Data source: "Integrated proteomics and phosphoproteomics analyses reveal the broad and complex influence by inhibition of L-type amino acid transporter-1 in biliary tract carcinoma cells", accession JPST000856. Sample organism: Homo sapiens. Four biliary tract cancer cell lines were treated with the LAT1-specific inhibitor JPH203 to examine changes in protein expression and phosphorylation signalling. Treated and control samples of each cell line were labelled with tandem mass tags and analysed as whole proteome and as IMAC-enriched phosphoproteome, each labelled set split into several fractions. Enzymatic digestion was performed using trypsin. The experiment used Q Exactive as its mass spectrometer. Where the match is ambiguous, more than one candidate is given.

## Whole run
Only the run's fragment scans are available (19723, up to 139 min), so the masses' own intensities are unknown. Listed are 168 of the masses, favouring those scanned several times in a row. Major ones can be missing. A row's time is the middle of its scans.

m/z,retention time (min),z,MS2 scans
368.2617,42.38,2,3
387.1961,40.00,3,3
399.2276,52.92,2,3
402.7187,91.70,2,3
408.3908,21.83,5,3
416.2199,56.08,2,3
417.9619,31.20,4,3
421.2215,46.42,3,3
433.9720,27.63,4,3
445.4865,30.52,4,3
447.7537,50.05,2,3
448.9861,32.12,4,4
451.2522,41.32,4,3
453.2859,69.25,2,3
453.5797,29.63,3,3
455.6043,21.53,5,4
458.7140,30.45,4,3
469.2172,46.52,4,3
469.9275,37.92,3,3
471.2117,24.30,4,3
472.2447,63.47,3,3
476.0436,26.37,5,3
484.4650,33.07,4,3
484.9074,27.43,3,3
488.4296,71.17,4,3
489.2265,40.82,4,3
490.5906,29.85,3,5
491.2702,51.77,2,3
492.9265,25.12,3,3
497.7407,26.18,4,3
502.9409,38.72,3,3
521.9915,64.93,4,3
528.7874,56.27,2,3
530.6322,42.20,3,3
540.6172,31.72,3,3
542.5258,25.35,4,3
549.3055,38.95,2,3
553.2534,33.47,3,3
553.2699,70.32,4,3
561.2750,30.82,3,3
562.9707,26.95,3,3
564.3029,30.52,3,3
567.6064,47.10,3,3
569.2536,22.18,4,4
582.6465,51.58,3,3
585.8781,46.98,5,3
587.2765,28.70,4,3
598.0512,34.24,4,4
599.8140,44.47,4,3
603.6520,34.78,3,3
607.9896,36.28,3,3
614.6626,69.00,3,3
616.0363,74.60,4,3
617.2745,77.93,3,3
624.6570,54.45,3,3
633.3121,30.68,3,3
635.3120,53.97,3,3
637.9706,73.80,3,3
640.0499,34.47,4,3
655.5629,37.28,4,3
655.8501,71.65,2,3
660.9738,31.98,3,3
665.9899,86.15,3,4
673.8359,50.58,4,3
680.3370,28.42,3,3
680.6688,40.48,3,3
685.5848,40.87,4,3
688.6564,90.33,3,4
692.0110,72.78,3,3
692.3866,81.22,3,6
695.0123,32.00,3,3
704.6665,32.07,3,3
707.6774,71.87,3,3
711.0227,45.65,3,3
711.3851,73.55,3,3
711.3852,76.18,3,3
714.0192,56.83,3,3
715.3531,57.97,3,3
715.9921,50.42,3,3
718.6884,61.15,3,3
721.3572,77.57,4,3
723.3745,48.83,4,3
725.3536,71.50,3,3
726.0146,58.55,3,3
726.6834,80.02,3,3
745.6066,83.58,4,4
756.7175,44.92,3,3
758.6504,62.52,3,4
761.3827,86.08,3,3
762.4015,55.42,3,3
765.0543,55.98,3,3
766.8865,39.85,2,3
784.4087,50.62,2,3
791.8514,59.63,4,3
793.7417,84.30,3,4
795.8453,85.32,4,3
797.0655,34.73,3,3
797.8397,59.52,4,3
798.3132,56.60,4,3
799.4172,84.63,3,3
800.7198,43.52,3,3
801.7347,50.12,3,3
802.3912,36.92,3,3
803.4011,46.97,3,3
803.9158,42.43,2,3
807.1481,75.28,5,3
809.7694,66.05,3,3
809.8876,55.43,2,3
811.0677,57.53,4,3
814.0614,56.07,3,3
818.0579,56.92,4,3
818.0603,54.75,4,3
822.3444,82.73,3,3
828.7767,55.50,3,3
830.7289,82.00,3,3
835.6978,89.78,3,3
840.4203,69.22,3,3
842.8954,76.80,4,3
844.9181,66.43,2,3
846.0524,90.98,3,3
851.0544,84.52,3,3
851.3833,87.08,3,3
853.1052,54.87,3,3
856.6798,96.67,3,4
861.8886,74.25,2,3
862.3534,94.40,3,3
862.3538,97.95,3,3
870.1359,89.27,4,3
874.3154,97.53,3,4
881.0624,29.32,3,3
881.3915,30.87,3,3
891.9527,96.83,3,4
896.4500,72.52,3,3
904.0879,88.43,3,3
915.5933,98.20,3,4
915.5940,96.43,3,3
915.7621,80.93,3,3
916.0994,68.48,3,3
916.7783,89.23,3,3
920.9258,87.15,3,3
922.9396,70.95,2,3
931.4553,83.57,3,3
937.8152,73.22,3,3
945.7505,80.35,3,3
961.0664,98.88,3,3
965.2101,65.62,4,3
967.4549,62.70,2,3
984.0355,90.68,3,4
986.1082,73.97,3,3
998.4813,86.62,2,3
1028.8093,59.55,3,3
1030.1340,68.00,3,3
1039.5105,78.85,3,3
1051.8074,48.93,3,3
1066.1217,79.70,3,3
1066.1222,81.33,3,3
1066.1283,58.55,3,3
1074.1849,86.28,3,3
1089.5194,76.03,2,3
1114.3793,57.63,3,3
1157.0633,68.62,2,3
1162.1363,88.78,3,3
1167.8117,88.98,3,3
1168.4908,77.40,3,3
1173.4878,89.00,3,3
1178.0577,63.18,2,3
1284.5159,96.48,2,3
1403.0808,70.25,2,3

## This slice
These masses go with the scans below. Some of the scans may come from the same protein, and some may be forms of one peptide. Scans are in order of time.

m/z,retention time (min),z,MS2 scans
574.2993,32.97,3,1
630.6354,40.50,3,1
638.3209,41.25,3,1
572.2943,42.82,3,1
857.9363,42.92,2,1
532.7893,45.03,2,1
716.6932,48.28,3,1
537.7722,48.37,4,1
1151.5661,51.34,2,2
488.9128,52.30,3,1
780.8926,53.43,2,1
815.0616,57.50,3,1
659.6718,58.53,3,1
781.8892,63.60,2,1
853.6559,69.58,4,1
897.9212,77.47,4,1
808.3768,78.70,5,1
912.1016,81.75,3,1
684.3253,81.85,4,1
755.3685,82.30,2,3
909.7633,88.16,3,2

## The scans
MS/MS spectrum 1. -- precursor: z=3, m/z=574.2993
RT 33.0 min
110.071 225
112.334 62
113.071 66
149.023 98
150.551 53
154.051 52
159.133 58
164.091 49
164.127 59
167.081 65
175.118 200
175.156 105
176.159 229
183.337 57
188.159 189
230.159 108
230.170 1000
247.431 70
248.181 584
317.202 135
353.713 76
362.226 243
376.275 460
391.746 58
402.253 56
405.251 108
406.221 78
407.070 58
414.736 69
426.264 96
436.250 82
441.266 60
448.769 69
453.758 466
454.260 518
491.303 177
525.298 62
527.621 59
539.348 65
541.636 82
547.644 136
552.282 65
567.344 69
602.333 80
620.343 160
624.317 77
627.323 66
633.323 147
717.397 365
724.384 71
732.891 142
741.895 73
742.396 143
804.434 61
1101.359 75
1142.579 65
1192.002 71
Fragment assignments:
* 376.275 = y1+ +K(+229.16)
* 491.303 = y2+ +D
* 620.343 = y3+ +E
* 717.397 = y4+ +P
* 317.202 = b1+ +(+229.16)-S
* 454.260 = b2+ +H
* 567.344 = b3+ +L
* 362.226 = b4++ +R
* 602.333 = y3-H2O+
* 436.250 = b2-H2O+
* 353.713 = b4-NH3++
* 453.758 = b6-H3PO4++
* 624.317 = b9-H3PO4++
* 426.264 = a2+
* 539.348 = a3+
* 541.636 = parent-H3PO4+++
* 110.071 = immonium H
* 230.170 = whole tag
Leading candidate: (+229.16)-SHLRNS(+79.97)PEDK(+229.16) - 99%
Protein: Eukaryotic translation initiation factor 4E-binding protein 1 (EIF4EBP1, Q13541)

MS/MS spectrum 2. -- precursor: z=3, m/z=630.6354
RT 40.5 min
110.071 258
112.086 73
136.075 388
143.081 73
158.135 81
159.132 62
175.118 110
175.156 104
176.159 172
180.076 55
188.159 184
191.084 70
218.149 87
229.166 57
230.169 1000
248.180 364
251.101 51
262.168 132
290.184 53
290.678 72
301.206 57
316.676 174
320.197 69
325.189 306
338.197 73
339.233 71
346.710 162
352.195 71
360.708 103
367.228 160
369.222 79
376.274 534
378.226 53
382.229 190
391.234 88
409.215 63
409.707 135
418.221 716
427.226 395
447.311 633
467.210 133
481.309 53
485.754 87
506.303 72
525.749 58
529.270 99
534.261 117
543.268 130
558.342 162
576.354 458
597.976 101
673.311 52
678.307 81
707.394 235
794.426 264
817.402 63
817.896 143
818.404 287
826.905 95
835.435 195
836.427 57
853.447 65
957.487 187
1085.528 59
Fragment assignments:
* 376.274 = y1+ +K(+229.16)
* 447.311 = y2+ +A
* 576.354 = y3+ +E
* 707.394 = y4+ +M
* 794.426 = y5+ +S
* 957.487 = y6+ +Y
* 367.228 = b1+ +(+229.16)-H
* 262.168 = b2++ +R
* 290.678 = b3++ +G
* 467.210 = b6++ +S(+79.97)AD
* 558.342 = y3-H2O+
* 506.303 = b2-NH3+
* 325.189 = b4-H3PO4++
* 360.708 = b5-H3PO4++
* 835.435 = b6-H3PO4+
* 418.221 = b6-H3PO4++
* 1085.528 = b8-H3PO4+
* 543.268 = b8-H3PO4++
* 673.311 = b10-H3PO4++
* 339.233 = a1+
* 597.976 = parent-H3PO4+++
* 251.101 = int. YS
* 110.071 = immonium H
* 112.086 = immonium R-NH3
* 136.075 = immonium Y
* 230.169 = whole tag
Leading candidate: (+229.16)-HRGS(+79.97)ADYSMEAK(+229.16) - 99%
Protein: Transducin-like enhancer protein 3 (TLE3, Q04726)

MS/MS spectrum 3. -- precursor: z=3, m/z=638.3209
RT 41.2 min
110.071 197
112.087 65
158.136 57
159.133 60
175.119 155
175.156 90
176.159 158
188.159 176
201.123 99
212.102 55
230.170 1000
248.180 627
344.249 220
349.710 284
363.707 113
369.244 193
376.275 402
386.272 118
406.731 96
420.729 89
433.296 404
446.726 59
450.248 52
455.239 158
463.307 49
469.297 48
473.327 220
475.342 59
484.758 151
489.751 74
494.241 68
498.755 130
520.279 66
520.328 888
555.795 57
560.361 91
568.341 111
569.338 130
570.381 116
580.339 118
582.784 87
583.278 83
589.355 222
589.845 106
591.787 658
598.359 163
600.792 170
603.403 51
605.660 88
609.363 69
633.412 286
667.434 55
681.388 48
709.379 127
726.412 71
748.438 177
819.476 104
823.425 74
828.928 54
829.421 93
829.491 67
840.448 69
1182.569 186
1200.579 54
Fragment assignments:
* 376.275 = y1+ +K(+229.16)
* 433.296 = y2+ +G
* 520.328 = y3+ +S
* 633.412 = y4+ +I
* 748.438 = y5+ +D
* 819.476 = y6+ +A
* 386.272 = b1+ +(+229.16)-R
* 726.412 = b4+ +PNE
* 363.707 = b4++
* 840.448 = b5+ +N
* 420.729 = b5++
* 580.339 = b3-NH3+
* 709.379 = b4-NH3+
* 823.425 = b5-NH3+
* 455.239 = b6-H3PO4++
* 498.755 = b7-H3PO4++
* 1182.569 = b9-H3PO4+
* 591.787 = b9-H3PO4++
* 605.660 = parent-H3PO4+++
* 201.123 = int. IS
* 212.102 = int. PN
* 112.087 = immonium R-NH3
* 230.170 = whole tag
Leading candidate: (+229.16)-RPNENS(+79.97)SADISGK(+229.16) - 90%; alternatively (+229.16)-RPNENSS(+79.97)ADISGK(+229.16) - 5%
Protein: Protein FAM83F (FAM83F, Q8NEG4)

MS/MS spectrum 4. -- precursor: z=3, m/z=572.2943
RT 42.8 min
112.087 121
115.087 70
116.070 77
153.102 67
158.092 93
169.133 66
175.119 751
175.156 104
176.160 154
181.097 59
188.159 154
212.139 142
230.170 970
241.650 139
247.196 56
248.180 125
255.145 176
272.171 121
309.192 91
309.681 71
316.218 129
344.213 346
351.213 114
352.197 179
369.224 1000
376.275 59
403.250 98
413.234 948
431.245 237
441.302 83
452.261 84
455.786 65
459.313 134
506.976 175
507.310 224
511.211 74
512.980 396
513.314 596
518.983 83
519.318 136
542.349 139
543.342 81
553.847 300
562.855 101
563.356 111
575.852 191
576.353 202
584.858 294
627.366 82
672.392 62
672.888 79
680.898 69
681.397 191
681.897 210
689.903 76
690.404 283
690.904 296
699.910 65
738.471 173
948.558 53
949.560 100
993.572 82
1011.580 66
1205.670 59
Fragment assignments:
* 175.119 = y1+ +R
* 272.171 = y2+ +P
* 369.224 = y3+ +P
* 344.213 = b1+ +(+229.16)-N
* 511.211 = b2+ +S(+79.97)
* 158.092 = y1-NH3+
* 255.145 = y2-NH3+
* 351.213 = y3-H2O+
* 352.197 = y3-NH3+
* 452.261 = y4-H3PO4+
* 455.786 = y6-H3PO4++
* 553.847 = y8-H3PO4++
* 413.234 = b2-H3PO4+
* 316.218 = a1+
* 112.087 = immonium R-NH3
* 230.170 = whole tag
Leading candidate: (+229.16)-NS(+79.97)PVTK(+229.16)T(+79.97)PPR - 90%
Protein: Eukaryotic translation initiation factor 4E-binding protein 1 (EIF4EBP1, Q13541)

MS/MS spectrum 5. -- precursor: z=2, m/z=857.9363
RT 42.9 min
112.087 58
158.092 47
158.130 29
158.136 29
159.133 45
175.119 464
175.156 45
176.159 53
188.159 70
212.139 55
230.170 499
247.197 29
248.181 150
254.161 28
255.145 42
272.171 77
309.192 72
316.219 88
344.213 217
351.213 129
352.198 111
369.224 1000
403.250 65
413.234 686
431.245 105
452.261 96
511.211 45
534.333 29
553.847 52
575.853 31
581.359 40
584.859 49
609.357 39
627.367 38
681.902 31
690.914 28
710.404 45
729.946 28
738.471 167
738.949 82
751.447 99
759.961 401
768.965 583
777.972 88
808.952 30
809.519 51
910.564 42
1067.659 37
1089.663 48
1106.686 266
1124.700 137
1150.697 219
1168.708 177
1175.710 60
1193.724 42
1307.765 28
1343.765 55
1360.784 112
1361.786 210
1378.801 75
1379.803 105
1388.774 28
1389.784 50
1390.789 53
The same neutral mass as scan 4, at another charge and at about the same time. Recurring here: scan 4's b1+, b2+, y1+, y2+ and y3+.
Fragment assignments:
* 175.119 = y1+ +R
* 272.171 = y2+ +P
* 369.224 = y3+ +P
* 344.213 = b1+ +(+229.16)-N
* 511.211 = b2+ +S(+79.97)
* 158.092 = y1-NH3+
* 254.161 = y2-H2O+
* 255.145 = y2-NH3+
* 351.213 = y3-H2O+
* 352.198 = y3-NH3+
* 452.261 = y4-H3PO4+
* 809.519 = y5-H3PO4+
* 910.564 = y6-H3PO4+
* 1106.686 = y8-H3PO4+
* 553.847 = y8-H3PO4++
* 413.234 = b2-H3PO4+
* 609.357 = b4-H3PO4+
* 710.404 = b5-H3PO4+
* 1067.659 = b6-H3PO4+
* 534.333 = b6-H3PO4++
* 316.219 = a1+
* 808.952 = parent-H3PO4++
* 112.087 = immonium R-NH3
* 230.170 = whole tag
Leading candidate: (+229.16)-NS(+79.97)PVTK(+229.16)T(+79.97)PPR - 99%
Protein: Eukaryotic translation initiation factor 4E-binding protein 1 (EIF4EBP1, Q13541)

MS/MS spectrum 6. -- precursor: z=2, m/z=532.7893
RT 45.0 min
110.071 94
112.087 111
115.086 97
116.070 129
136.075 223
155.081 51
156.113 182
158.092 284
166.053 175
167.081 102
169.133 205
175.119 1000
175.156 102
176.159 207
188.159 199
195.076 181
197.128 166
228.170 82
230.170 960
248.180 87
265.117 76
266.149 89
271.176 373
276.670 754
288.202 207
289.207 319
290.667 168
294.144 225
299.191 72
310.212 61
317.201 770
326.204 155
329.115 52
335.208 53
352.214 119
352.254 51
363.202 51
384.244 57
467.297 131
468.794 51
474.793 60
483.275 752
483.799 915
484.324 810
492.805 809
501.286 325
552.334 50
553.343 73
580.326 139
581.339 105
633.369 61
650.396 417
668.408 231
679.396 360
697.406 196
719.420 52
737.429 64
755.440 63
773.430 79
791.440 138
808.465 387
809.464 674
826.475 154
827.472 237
Fragment assignments:
* 175.119 = y1+ +R
* 288.202 = y2+ +L
* 484.324 = y4+ +PV
* 317.201 = b1+ +(+229.16)-S
* 158.092 = y1-NH3+
* 271.176 = y2-NH3+
* 467.297 = y4-NH3+
* 553.343 = y5-H3PO4+
* 650.396 = y6-H3PO4+
* 483.275 = b3-H3PO4+
* 580.326 = b4-H3PO4+
* 679.396 = b5-H3PO4+
* 289.207 = a1+
* 483.799 = parent-H3PO4++
* 169.133 = int. PV-CO
* 197.128 = int. PV
* 310.212 = int. PVL
* 112.087 = immonium R-NH3
* 230.170 = whole tag
Leading candidate: (+229.16)-SPS(+79.97)PVLR - 98%
Protein: Eukaryotic translation initiation factor 4 gamma 3 (EIF4G3, O43432)

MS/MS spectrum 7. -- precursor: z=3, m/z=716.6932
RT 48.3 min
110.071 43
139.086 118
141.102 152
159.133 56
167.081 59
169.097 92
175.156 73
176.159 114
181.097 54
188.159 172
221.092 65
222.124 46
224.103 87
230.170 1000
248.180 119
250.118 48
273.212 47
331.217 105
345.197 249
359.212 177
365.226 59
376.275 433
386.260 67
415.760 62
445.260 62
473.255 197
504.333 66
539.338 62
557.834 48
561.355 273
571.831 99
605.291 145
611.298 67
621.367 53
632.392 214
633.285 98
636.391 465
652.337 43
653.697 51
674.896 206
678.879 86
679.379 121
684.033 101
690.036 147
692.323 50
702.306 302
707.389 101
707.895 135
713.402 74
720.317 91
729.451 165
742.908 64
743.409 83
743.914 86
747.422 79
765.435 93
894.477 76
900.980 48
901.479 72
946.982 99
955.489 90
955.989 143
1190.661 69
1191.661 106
Fragment assignments:
* 376.275 = y1+ +K(+229.16)
* 539.338 = y2+ +Y
* 636.391 = y3+ +P
* 765.435 = y4+ +E
* 894.477 = y5+ +E
* 674.896 = y7++ +PK(+229.16)
* 359.212 = b1+ +(+229.16)-E
* 473.255 = b2+ +N
* 633.285 = b3+ +C(+57.02)
* 692.323 = b7++
* 747.422 = y4-H2O+
* 702.306 = b4-H3PO4+
* 331.217 = a1+
* 445.260 = a2+
* 605.291 = a3+
* 684.033 = parent-H3PO4+++
* 713.402 = int. PK(+229.16)EE
* 230.170 = whole tag
Leading candidate: (+229.16)-ENC(+57.02)S(+79.97)PK(+229.16)EEPYK(+229.16) - 99%
Protein: Sodium/myo-inositol cotransporter (SLC5A3, P53794)

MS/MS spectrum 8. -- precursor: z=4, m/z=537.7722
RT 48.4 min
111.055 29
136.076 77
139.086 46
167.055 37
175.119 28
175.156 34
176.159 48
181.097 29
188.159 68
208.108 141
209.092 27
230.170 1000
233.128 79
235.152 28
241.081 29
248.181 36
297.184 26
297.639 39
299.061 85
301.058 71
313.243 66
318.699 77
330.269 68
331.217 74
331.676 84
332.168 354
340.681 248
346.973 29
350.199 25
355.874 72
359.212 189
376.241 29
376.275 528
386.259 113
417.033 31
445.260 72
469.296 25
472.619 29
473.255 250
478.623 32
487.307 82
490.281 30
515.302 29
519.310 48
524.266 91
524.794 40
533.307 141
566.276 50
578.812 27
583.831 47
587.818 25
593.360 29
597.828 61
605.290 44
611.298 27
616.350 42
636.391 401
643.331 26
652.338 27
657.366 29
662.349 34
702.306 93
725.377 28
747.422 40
The same neutral mass as scan 7, at another charge and at about the same time. The peaks in common include that scan's b1+, b2+, y1+ and y3+.
Fragment assignments:
* 376.275 = y1+ +K(+229.16)
* 636.391 = y3+ +PY
* 318.699 = y3++
* 359.212 = b1+ +(+229.16)-E
* 473.255 = b2+ +N
* 747.422 = y4-H2O+
* 702.306 = b4-H3PO4+
* 578.812 = b6-H3PO4++
* 643.331 = b7-H3PO4++
* 331.217 = a1+
* 445.260 = a2+
* 605.290 = a3+
* 616.350 = int. K(+229.16)EE
* 136.076 = immonium Y
* 230.170 = whole tag
Leading candidate: (+229.16)-ENC(+57.02)S(+79.97)PK(+229.16)EEPYK(+229.16) - 98%
Protein: Sodium/myo-inositol cotransporter (SLC5A3, P53794)

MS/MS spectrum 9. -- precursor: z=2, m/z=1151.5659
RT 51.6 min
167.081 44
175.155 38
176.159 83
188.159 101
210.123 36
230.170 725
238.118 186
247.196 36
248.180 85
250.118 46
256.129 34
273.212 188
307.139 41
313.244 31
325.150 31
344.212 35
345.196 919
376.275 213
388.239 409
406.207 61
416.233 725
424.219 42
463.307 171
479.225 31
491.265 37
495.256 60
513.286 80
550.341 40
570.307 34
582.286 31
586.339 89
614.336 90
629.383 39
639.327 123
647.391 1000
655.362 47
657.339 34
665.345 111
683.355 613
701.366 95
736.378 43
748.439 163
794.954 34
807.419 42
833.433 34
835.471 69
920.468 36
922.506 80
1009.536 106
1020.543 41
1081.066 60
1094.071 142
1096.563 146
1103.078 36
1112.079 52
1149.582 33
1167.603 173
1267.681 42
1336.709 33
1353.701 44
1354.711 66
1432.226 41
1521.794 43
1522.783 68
Fragment assignments:
* 376.275 = y1+ +K(+229.16)
* 463.307 = y2+ +S
* 550.341 = y3+ +S
* 647.391 = y4+ +P
* 748.439 = y5+ +T
* 835.471 = y6+ +S
* 922.506 = y7+ +S
* 1009.536 = y8+ +S
* 1096.563 = y9+ +S
* 1167.603 = y10+ +A
* 1353.701 = y12+ +SV
* 1521.794 = y14+ +PA
* 345.196 = b1+ +(+229.16)-D
* 416.233 = b2+ +A
* 513.286 = b3+ +P
* 614.336 = b4+ +T
* 629.383 = y4-H2O+
* 683.355 = b5-H3PO4+
* 388.239 = a2+
* 586.339 = a4+
* 238.118 = int. PAS-H2O
* 256.129 = int. PAS
* 230.170 = whole tag
* 1354.711 = y12+ isotope
Leading candidate: (+229.16)-DAPTS(+79.97)PASVASSSSTPSSK(+229.16) - 98%
Protein: Transducin-like enhancer protein 3 (TLE3, Q04726)

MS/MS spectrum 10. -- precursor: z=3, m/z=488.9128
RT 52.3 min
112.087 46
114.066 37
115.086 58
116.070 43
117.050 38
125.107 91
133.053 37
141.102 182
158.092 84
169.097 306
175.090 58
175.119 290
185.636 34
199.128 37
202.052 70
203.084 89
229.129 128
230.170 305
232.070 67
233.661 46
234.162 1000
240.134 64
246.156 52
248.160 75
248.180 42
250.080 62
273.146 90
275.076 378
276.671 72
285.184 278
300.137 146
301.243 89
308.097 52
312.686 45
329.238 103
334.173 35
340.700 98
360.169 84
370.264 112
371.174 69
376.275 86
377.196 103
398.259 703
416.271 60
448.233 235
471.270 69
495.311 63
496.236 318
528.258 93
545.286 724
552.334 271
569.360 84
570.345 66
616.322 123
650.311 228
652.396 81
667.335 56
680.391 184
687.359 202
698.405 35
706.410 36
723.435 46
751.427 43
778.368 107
Fragment assignments:
* 175.119 = y1+ +R
* 246.156 = y2+ +A
* 377.196 = y3+ +M
* 448.233 = y4+ +A
* 545.286 = y5+ +P
* 273.146 = y5++
* 616.322 = y6+ +A
* 687.359 = y7+ +A
* 329.238 = b1+ +(+229.16)-V
* 496.236 = b2+ +S(+79.97)
* 650.311 = b4+ +PG
* 778.368 = b5+ +Q
* 158.092 = y1-NH3+
* 229.129 = y2-NH3+
* 360.169 = y3-NH3+
* 528.258 = y5-NH3+
* 398.259 = b2-H3PO4+
* 495.311 = b3-H3PO4+
* 552.334 = b4-H3PO4+
* 680.391 = b5-H3PO4+
* 751.427 = b6-H3PO4+
* 301.243 = a1+
* 141.102 = int. AP-CO
* 169.097 = int. AP
* 175.090 = int. AM-CO
* 203.084 = int. AM
* 240.134 = int. AAP
* 300.137 = int. PAM
* 371.174 = int. APAM
* 112.087 = immonium R-NH3
* 230.170 = whole tag
Leading candidate: (+229.16)-VS(+79.97)PGQAAPAMAR - 99%
Protein: Tonsoku-like protein (TONSL, Q96HA7)

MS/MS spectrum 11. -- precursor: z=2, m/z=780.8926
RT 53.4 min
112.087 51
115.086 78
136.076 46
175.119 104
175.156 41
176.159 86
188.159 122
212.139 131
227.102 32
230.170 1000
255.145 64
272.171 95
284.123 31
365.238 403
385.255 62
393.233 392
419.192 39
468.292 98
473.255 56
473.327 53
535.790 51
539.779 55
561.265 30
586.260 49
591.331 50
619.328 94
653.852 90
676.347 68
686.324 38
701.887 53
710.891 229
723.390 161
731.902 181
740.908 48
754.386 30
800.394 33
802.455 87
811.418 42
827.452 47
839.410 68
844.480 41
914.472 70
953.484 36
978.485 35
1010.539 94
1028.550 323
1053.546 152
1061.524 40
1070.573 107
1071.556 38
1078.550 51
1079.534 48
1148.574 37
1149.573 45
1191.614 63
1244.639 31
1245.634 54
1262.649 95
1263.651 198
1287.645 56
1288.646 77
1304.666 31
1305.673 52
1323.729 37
Fragment assignments:
* 175.119 = y1+ +R
* 272.171 = y2+ +P
* 385.255 = y3+ +L
* 393.233 = b1+ +(+229.16)-Y
* 619.328 = b3+ +PE
* 676.347 = b4+ +G
* 839.410 = b5+ +Y
* 255.145 = y2-NH3+
* 468.292 = y4-H3PO4+
* 844.480 = y7-H3PO4+
* 1070.573 = y9-H3PO4+
* 535.790 = y9-H3PO4++
* 978.485 = b6-NH3+
* 1078.550 = b7-H3PO4+
* 539.779 = b7-H3PO4++
* 365.238 = a1+
* 591.331 = a3+
* 811.418 = a5+
* 731.902 = parent-H3PO4++
* 284.123 = int. PEG
* 112.087 = immonium R-NH3
* 136.076 = immonium Y
* 230.170 = whole tag
Leading candidate: (+229.16)-YPEGYRT(+79.97)LPR - 99%
Protein: Pleckstrin homology domain-containing family A member 5 (PLEKHA5, Q9HAU0)

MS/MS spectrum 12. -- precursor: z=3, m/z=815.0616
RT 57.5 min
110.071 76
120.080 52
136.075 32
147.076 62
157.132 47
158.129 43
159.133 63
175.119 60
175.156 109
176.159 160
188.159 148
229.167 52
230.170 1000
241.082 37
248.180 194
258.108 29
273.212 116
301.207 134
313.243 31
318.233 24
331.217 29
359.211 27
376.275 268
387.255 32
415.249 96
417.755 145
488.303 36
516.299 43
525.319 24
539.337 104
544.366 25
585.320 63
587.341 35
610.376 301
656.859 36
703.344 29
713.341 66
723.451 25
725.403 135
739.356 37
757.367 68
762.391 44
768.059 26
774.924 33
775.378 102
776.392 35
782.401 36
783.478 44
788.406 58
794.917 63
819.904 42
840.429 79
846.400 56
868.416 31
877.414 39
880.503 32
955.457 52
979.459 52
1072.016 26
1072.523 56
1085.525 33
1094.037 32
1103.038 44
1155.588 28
Fragment assignments:
* 376.275 = y1+ +K(+229.16)
* 539.337 = y2+ +Y
* 610.376 = y3+ +A
* 725.403 = y4+ +D
* 840.429 = y5+ +D
* 955.457 = y6+ +D
* 656.859 = y7++ +K(+229.16)
* 794.917 = y9++ +FE
* 301.207 = b1+ +(+229.16)-A
* 415.249 = b2+ +N
* 516.299 = b3+ +T
* 585.320 = b4-H3PO4+
* 757.367 = b6-H3PO4+
* 868.416 = b12-H3PO4++
* 273.212 = a1+
* 387.255 = a2+
* 488.303 = a3+
* 782.401 = parent-H3PO4+++
* 703.344 = int. K(+229.16)DDD
* 120.080 = immonium F
* 136.075 = immonium Y
* 230.170 = whole tag
Leading candidate: (+229.16)-ANTS(+79.97)GDFEK(+229.16)DDDAYK(+229.16) - 98%
Protein: E3 SUMO-protein ligase RanBP2 (RANBP2, P49792) (or a close relative)

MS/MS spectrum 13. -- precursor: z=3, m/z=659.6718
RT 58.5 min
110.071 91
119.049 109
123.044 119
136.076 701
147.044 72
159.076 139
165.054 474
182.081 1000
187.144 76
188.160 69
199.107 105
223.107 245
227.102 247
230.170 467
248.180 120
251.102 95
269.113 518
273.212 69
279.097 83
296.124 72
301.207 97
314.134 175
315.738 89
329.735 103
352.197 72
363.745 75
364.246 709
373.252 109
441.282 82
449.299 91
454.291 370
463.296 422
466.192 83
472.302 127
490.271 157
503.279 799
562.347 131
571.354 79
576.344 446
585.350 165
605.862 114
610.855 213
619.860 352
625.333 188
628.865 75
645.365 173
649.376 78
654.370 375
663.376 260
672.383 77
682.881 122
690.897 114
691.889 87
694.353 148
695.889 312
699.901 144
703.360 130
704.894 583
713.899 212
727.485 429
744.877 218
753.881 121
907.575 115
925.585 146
Fragment assignments:
* 182.081 = y1+ +Y
* 269.113 = y2+ +S
* 301.207 = b1+ +(+229.16)-A
* 329.735 = b2++ +K(+229.16)
* 625.333 = b7++
* 251.102 = y2-H2O+
* 727.485 = b3-H3PO4+
* 364.246 = b3-H3PO4++
* 925.585 = b5-H3PO4+
* 463.296 = b5-H3PO4++
* 503.279 = b5-H2O++
* 576.344 = b7-H3PO4++
* 619.860 = b8-H3PO4++
* 663.376 = b9-H3PO4++
* 703.360 = b9-H2O++
* 713.899 = b10-H3PO4++
* 753.881 = b10-H2O++
* 273.212 = a1+
* 159.076 = int. AS
* 199.107 = int. PT
* 227.102 = int. PE
* 296.124 = int. PES-H2O
* 314.134 = int. PES
* 136.076 = immonium Y
* 230.170 = whole tag
Leading candidate: (+229.16)-AK(+229.16)S(+79.97)PTPESSTIASY - 90%; alternatively (+229.16)-AK(+229.16)SPT(+79.97)PESSTIASY - 10%
Protein: Pleckstrin homology domain-containing family A member 5 (PLEKHA5, Q9HAU0)

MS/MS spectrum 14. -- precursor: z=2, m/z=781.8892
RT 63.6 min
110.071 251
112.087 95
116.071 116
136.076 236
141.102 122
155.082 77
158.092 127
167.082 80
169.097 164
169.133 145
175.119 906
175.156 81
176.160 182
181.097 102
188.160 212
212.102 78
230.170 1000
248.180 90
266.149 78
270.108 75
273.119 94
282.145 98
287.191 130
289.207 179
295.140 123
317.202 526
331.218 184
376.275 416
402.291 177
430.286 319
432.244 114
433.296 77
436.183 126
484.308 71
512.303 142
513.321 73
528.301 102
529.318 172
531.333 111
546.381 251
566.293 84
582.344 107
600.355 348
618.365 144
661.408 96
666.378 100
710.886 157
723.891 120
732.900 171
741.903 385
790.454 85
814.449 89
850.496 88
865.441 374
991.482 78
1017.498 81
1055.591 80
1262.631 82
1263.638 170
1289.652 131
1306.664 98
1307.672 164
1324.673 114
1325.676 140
Fragment assignments:
* 175.119 = y1+ +R
* 566.293 = y4+ +LYD
* 865.441 = y7+ +PTT
* 317.202 = b1+ +(+229.16)-S
* 430.286 = b2+ +I
* 531.333 = b3+ +T
* 158.092 = y1-NH3+
* 273.119 = y2-NH3+
* 436.183 = y3-NH3+
* 513.321 = b3-H2O+
* 600.355 = b4-H3PO4+
* 289.207 = a1+
* 402.291 = a2+
* 732.900 = parent-H3PO4++
* 112.087 = immonium R-NH3
* 136.076 = immonium Y
* 230.170 = whole tag
Leading candidate: (+229.16)-SITS(+79.97)PTTLYDR - 95%
Protein: Retinoblastoma-like protein 2 (RBL2, Q08999)

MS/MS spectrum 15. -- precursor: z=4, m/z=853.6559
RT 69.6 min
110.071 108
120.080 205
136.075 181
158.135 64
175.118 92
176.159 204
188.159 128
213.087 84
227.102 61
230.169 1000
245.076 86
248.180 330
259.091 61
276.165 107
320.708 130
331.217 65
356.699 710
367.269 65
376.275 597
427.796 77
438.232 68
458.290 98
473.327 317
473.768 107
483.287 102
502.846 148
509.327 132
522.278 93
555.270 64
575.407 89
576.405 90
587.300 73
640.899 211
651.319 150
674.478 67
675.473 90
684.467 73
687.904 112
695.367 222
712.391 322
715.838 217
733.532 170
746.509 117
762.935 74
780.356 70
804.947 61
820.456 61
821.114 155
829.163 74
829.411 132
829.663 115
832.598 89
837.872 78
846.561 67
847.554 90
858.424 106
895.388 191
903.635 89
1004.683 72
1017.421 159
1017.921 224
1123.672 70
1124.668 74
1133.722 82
Fragment assignments:
* 376.275 = y1+ +K(+229.16)
* 733.532 = y2+ +K(+229.16)
* 367.269 = y2++
* 832.598 = y3+ +V
* 903.635 = y4+ +A
* 1004.683 = y5+ +T
* 502.846 = y5++
* 1133.722 = y6+ +E
* 640.899 = y7++ +F
* 762.935 = y9++ +ED
* 820.456 = y10++ +D
* 712.391 = b4+
* 356.699 = b4++
* 438.232 = b5++ +Y
* 483.287 = b2-NH3+
* 695.367 = b4-NH3+
* 858.424 = b5-NH3+
* 522.278 = b7-H3PO4++
* 651.319 = b9-H3PO4++
* 715.838 = b10-H3PO4++
* 780.356 = b11-H3PO4++
* 837.872 = b12-H3PO4++
* 895.388 = b13-H3PO4++
* 1017.421 = b15-H3PO4++
* 829.163 = parent-H3PO4++++
* 213.087 = int. PD
* 245.076 = int. ED
* 259.091 = int. EE
* 120.080 = immonium F
* 136.075 = immonium Y
* 230.169 = whole tag
* 829.411 = parent-H3PO4++++ isotope
* 829.663 = parent-H3PO4++++ 2nd isotope
* 1017.921 = b15-H3PO4++ isotope
Leading candidate: (+229.16)-NRPDYVS(+79.97)EEEEDDEDFETAVK(+229.16)K(+229.16) - 99%
Protein: E3 SUMO-protein ligase RanBP2 (RANBP2, P49792)

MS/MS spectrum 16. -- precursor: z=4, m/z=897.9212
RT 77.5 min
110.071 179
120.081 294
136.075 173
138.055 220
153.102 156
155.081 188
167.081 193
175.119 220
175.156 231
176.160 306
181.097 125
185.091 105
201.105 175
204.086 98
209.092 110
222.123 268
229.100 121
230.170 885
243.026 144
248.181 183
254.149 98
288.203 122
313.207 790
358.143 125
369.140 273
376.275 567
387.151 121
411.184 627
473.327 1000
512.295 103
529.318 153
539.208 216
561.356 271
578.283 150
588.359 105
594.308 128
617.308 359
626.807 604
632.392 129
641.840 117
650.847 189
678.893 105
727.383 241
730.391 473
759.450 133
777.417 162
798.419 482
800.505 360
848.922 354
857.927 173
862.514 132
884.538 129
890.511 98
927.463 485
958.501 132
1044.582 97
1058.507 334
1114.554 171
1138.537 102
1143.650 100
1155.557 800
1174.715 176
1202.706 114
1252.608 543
Fragment assignments:
* 175.119 = y1+ +R
* 288.203 = y2+ +L
* 512.295 = y4+ +SH
* 727.383 = y6+ +SQ
* 798.419 = y7+ +A
* 927.463 = y8+ +E
* 1058.507 = y9+ +M
* 1155.557 = y10+ +P
* 578.283 = y10++
* 1252.608 = y11+ +P
* 626.807 = y11++
* 411.184 = b1+ +(+229.16)-T(+79.97)
* 594.308 = b8++
* 650.847 = b9++ +I
* 777.417 = b12++ +PGV
* 1138.537 = y10-NH3+
* 1202.706 = b9-H3PO4+
* 641.840 = b9-H2O++
* 678.893 = b11-H3PO4++
* 254.149 = int. PGV
* 358.143 = int. PME
* 387.151 = int. PSSD
* 110.071 = immonium H
* 230.170 = whole tag
Leading candidate: (+229.16)-T(+79.97)PPRDLPTIPGVTS(+79.97)PSSDEPPMEASQSHLR - 45%; alternatively (+229.16)-T(+79.97)PPRDLPTIPGVTSPSS(+79.97)DEPPMEASQSHLR - 20%; alternatively (+229.16)-T(+79.97)PPRDLPTIPGVTSPS(+79.97)SDEPPMEASQSHLR - 15%; alternatively (+229.16)-T(+79.97)PPRDLPTIPGVT(+79.97)SPSSDEPPMEASQSHLR - 10%
Protein: Eukaryotic translation initiation factor 4E-binding protein 1 (EIF4EBP1, Q13541)

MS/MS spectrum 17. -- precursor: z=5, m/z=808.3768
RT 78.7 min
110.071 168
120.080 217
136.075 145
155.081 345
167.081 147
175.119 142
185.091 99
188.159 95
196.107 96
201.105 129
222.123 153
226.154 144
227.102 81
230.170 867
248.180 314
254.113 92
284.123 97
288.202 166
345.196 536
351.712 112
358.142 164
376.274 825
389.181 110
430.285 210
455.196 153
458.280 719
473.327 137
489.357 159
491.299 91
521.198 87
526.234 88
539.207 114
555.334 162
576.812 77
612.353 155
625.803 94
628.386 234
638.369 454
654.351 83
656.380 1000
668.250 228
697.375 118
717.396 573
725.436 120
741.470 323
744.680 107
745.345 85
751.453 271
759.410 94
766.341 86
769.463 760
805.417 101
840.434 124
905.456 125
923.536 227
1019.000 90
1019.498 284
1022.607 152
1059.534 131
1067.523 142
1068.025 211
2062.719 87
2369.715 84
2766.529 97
Fragment assignments:
* 376.274 = y1+ +K(+229.16)
* 491.299 = y2+ +D
* 717.396 = y4+ +PE
* 744.680 = y17+++
* 345.196 = b1+ +(+229.16)-D
* 458.280 = b2+ +L
* 555.334 = b3+ +P
* 656.380 = b4+ +T
* 769.463 = b5+ +I
* 923.536 = b7+ +PG
* 1022.607 = b8+ +V
* 625.803 = y8-NH3++
* 697.375 = y10-H3PO4++
* 840.434 = y13-H3PO4++
* 1019.000 = y16-H3PO4++
* 1067.523 = y17-H3PO4++
* 638.369 = b4-H2O+
* 751.453 = b5-H2O+
* 430.285 = a2+
* 628.386 = a4+
* 741.470 = a5+
* 155.081 = int. PG
* 167.081 = int. PS-H2O
* 185.091 = int. PS
* 227.102 = int. EP
* 358.142 = int. PME
* 455.196 = int. EPPM
* 526.234 = int. PPMEA
* 110.071 = immonium H
* 230.170 = whole tag
* 1019.498 = y16-H3PO4++ isotope
* 1068.025 = y17-H3PO4++ isotope
Leading candidate: (+229.16)-DLPTIPGVTS(+79.97)PSSDEPPMEASQSHLRNS(+79.97)PEDK(+229.16) selected as M+1 - 50%; alternatively (+229.16)-DLPTIPGVTS(+79.97)PSSDEPPMEASQS(+79.97)HLRNSPEDK(+229.16) selected as M+1 - 10%; alternatively (+229.16)-DLPTIPGVTSPSS(+79.97)DEPPMEASQSHLRNS(+79.97)PEDK(+229.16) selected as M+1 - 10%; alternatively (+229.16)-DLPTIPGVTSPS(+79.97)SDEPPMEASQSHLRNS(+79.97)PEDK(+229.16) selected as M+1 - 10%
Protein: Eukaryotic translation initiation factor 4E-binding protein 1 (EIF4EBP1, Q13541), if the peptide is right

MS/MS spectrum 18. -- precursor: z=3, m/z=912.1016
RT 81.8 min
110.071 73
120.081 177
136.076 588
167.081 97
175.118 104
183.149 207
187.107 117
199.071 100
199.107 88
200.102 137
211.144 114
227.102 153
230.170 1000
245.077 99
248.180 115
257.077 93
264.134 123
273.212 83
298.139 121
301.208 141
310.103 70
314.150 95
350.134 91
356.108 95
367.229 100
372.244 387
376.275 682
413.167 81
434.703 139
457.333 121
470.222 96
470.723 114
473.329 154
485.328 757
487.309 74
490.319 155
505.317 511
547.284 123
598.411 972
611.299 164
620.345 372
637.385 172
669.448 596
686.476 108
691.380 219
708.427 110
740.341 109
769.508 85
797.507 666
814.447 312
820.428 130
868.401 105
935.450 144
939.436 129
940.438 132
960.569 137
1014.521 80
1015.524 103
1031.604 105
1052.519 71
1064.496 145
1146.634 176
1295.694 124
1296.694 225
Fragment assignments:
* 376.275 = y1+ +K(+229.16)
* 505.317 = y2+ +E
* 620.345 = y3+ +D
* 691.380 = y4+ +A
* 820.428 = y5+ +E
* 935.450 = y6+ +D
* 1064.496 = y7+ +E
* 301.208 = b1+ +(+229.16)-A
* 372.244 = b2+ +A
* 485.328 = b3+ +L
* 598.411 = b4+ +L
* 669.448 = b5+ +A
* 797.507 = b6+ +Q
* 960.569 = b7+ +Y
* 1031.604 = b8+ +A
* 1146.634 = b9+ +D
* 487.309 = y2-H2O+
* 273.212 = a1+
* 457.333 = a3+
* 769.508 = a6+
* 200.102 = int. AQ
* 245.077 = int. DE
* 350.134 = int. YAD
* 136.076 = immonium Y
* 230.170 = whole tag
Leading candidate: (+229.16)-AALLAQYADVT(+79.97)DEEDEADEK(+229.16) - 90%
Protein: Coiled-coil domain-containing protein 43 (CCDC43, Q96MW1)

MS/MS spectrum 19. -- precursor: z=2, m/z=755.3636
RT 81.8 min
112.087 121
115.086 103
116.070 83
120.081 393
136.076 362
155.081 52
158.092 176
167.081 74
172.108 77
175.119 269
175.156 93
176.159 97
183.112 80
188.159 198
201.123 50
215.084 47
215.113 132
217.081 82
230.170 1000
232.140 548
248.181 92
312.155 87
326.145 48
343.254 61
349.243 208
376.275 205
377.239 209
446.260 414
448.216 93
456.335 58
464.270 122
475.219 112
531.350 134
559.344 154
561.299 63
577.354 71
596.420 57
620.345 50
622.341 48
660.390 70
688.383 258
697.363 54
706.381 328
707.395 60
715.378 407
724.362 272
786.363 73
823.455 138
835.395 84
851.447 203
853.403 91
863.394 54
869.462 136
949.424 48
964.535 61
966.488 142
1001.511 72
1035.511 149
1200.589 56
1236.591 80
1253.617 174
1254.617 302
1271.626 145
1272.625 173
Fragment assignments:
* 175.119 = y1+ +R
* 232.140 = y2+ +G
* 448.216 = y4+ +SE
* 561.299 = y5+ +L
* 724.362 = y6+ +Y
* 853.403 = y7+ +E
* 966.488 = y8+ +I
* 377.239 = b1+ +(+229.16)-F
* 786.363 = b4+ +S(+79.97)IE
* 949.424 = b5+ +Y
* 158.092 = y1-NH3+
* 215.113 = y2-NH3+
* 835.395 = y7-H2O+
* 1035.511 = y9-H3PO4+
* 446.260 = b2-H3PO4+
* 559.344 = b3-H3PO4+
* 688.383 = b4-H3PO4+
* 851.447 = b5-H3PO4+
* 964.535 = b6-H3PO4+
* 349.243 = a1+
* 183.112 = int. LS-H2O
* 201.123 = int. LS
* 217.081 = int. SE
* 112.087 = immonium R-NH3
* 120.081 = immonium F
* 136.076 = immonium Y
* 230.170 = whole tag
Leading candidate: (+229.16)-FS(+79.97)IEYLSEGR - 99%
Protein: GAS2-like protein 3 (GAS2L3, Q86XJ1)

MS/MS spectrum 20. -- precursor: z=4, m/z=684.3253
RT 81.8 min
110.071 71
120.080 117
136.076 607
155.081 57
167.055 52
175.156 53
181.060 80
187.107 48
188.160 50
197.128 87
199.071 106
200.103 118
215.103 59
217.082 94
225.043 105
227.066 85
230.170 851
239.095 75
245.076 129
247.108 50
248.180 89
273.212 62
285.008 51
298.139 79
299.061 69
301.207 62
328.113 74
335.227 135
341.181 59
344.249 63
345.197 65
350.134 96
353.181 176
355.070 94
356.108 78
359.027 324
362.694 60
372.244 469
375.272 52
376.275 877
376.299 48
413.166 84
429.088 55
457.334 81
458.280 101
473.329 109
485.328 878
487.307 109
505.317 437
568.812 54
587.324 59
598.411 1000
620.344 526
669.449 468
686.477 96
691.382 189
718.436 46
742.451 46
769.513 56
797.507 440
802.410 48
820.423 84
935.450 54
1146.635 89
Same neutral mass as scan 18, at another charge and at about the same time. Recurring here: scan 18's b6+, b9+, y1+, y2+, y3+, y4+, y5+ and y6+.
Fragment assignments:
* 376.275 = y1+ +K(+229.16)
* 505.317 = y2+ +E
* 620.344 = y3+ +D
* 691.382 = y4+ +A
* 820.423 = y5+ +E
* 935.450 = y6+ +D
* 301.207 = b1+ +(+229.16)-A
* 372.244 = b2+ +A
* 485.328 = b3+ +L
* 598.411 = b4+ +L
* 669.449 = b5+ +A
* 797.507 = b6+ +Q
* 1146.635 = b9+ +YAD
* 487.307 = y2-H2O+
* 802.410 = y5-H2O+
* 273.212 = a1+
* 344.249 = a2+
* 457.334 = a3+
* 769.513 = a6+
* 187.107 = int. DV-CO
* 200.103 = int. AQ
* 215.103 = int. DV
* 217.082 = int. DE-CO
* 227.066 = int. DE-H2O
* 245.076 = int. DE
* 350.134 = int. YAD
* 136.076 = immonium Y
* 230.170 = whole tag
Leading candidate: (+229.16)-AALLAQYADVT(+79.97)DEEDEADEK(+229.16) - 90%; alternatively (+229.16)-AALLAQY(+79.97)ADVTDEEDEADEK(+229.16) - 5%
Protein: Coiled-coil domain-containing protein 43 (CCDC43, Q96MW1)

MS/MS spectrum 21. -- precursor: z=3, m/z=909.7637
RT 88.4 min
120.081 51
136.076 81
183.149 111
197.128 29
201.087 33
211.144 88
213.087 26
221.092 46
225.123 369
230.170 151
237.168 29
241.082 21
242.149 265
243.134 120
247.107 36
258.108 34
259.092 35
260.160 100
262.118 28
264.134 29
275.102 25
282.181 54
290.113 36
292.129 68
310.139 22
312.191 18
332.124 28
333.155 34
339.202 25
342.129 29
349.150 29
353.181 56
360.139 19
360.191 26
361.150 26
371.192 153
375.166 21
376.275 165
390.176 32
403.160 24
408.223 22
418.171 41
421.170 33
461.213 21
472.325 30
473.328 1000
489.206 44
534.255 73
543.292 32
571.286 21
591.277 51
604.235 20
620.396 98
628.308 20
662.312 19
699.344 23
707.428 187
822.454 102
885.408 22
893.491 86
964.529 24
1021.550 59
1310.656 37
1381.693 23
Fragment assignments: -
Leading candidate: not identified

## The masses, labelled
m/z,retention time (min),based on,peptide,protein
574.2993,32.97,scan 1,(+229.16)-SHLRNS(+79.97)PEDK(+229.16),EIF4EBP1
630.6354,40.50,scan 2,(+229.16)-HRGS(+79.97)ADYSMEAK(+229.16),TLE3
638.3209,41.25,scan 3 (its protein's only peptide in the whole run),(+229.16)-RPNENS(+79.97)SADISGK(+229.16) (site uncertain),FAM83F (rests on one peptide)
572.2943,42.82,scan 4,(+229.16)-NS(+79.97)PVTK(+229.16)T(+79.97)PPR,EIF4EBP1
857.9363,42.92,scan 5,(+229.16)-NS(+79.97)PVTK(+229.16)T(+79.97)PPR,EIF4EBP1
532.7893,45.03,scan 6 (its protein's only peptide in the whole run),(+229.16)-SPS(+79.97)PVLR,EIF4G3 (rests on one peptide)
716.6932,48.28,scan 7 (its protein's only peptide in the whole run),(+229.16)-ENC(+57.02)S(+79.97)PK(+229.16)EEPYK(+229.16),SLC5A3 (rests on one peptide)
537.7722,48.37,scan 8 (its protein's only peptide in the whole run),(+229.16)-ENC(+57.02)S(+79.97)PK(+229.16)EEPYK(+229.16),SLC5A3 (rests on one peptide)
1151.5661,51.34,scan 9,(+229.16)-DAPTS(+79.97)PASVASSSSTPSSK(+229.16),TLE3
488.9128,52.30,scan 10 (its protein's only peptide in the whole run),(+229.16)-VS(+79.97)PGQAAPAMAR,TONSL (rests on one peptide)
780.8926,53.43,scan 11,(+229.16)-YPEGYRT(+79.97)LPR,PLEKHA5
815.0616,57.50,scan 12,(+229.16)-ANTS(+79.97)GDFEK(+229.16)DDDAYK(+229.16),RANBP2 (or a close relative)
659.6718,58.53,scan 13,(+229.16)-AK(+229.16)S(+79.97)PTPESSTIASY (site uncertain),PLEKHA5
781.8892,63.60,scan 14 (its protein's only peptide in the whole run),(+229.16)-SITS(+79.97)PTTLYDR,RBL2 (rests on one peptide)
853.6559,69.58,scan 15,(+229.16)-NRPDYVS(+79.97)EEEEDDEDFETAVK(+229.16)K(+229.16),RANBP2
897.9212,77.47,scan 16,(+229.16)-T(+79.97)PPRDLPTIPGVTS(+79.97)PSSDEPPMEASQSHLR (site uncertain),EIF4EBP1
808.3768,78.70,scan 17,(+229.16)-DLPTIPGVTS(+79.97)PSSDEPPMEASQSHLRNS(+79.97)PEDK(+229.16) selected as M+1 (uncertain),"EIF4EBP1, if the peptide is right"
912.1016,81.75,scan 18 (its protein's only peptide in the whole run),(+229.16)-AALLAQYADVT(+79.97)DEEDEADEK(+229.16),CCDC43 (rests on one peptide)
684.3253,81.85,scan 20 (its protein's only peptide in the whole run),(+229.16)-AALLAQYADVT(+79.97)DEEDEADEK(+229.16) (site uncertain),CCDC43 (rests on one peptide)
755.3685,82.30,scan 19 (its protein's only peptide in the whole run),(+229.16)-FS(+79.97)IEYLSEGR,GAS2L3 (rests on one peptide)
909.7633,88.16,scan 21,unassigned,-

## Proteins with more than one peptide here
- Scans 1, 4, 5 and 16: 3 peptides of Eukaryotic translation initiation factor 4E-binding protein 1 (EIF4EBP1, Q13541). These scans cover residues 64-105 of its 118 residues. Scan 17 may belong here too.
- Scans 2 and 9: 2 peptides of Transducin-like enhancer protein 3 (TLE3, Q04726). These scans cover residues 214-225 and 282-300 of its 772 residues.
- Scans 11 and 13: 2 peptides of Pleckstrin homology domain-containing family A member 5 (PLEKHA5, Q9HAU0). These scans cover residues 454-463 and 853-866 of its 1116 residues.
- Scans 12 and 15: 2 peptides of E3 SUMO-protein ligase RanBP2 (RANBP2, P49792). These scans cover residues 1990-2004 and 2662-2683 of its 3224 residues. 1 of the peptides could also come from a close relative.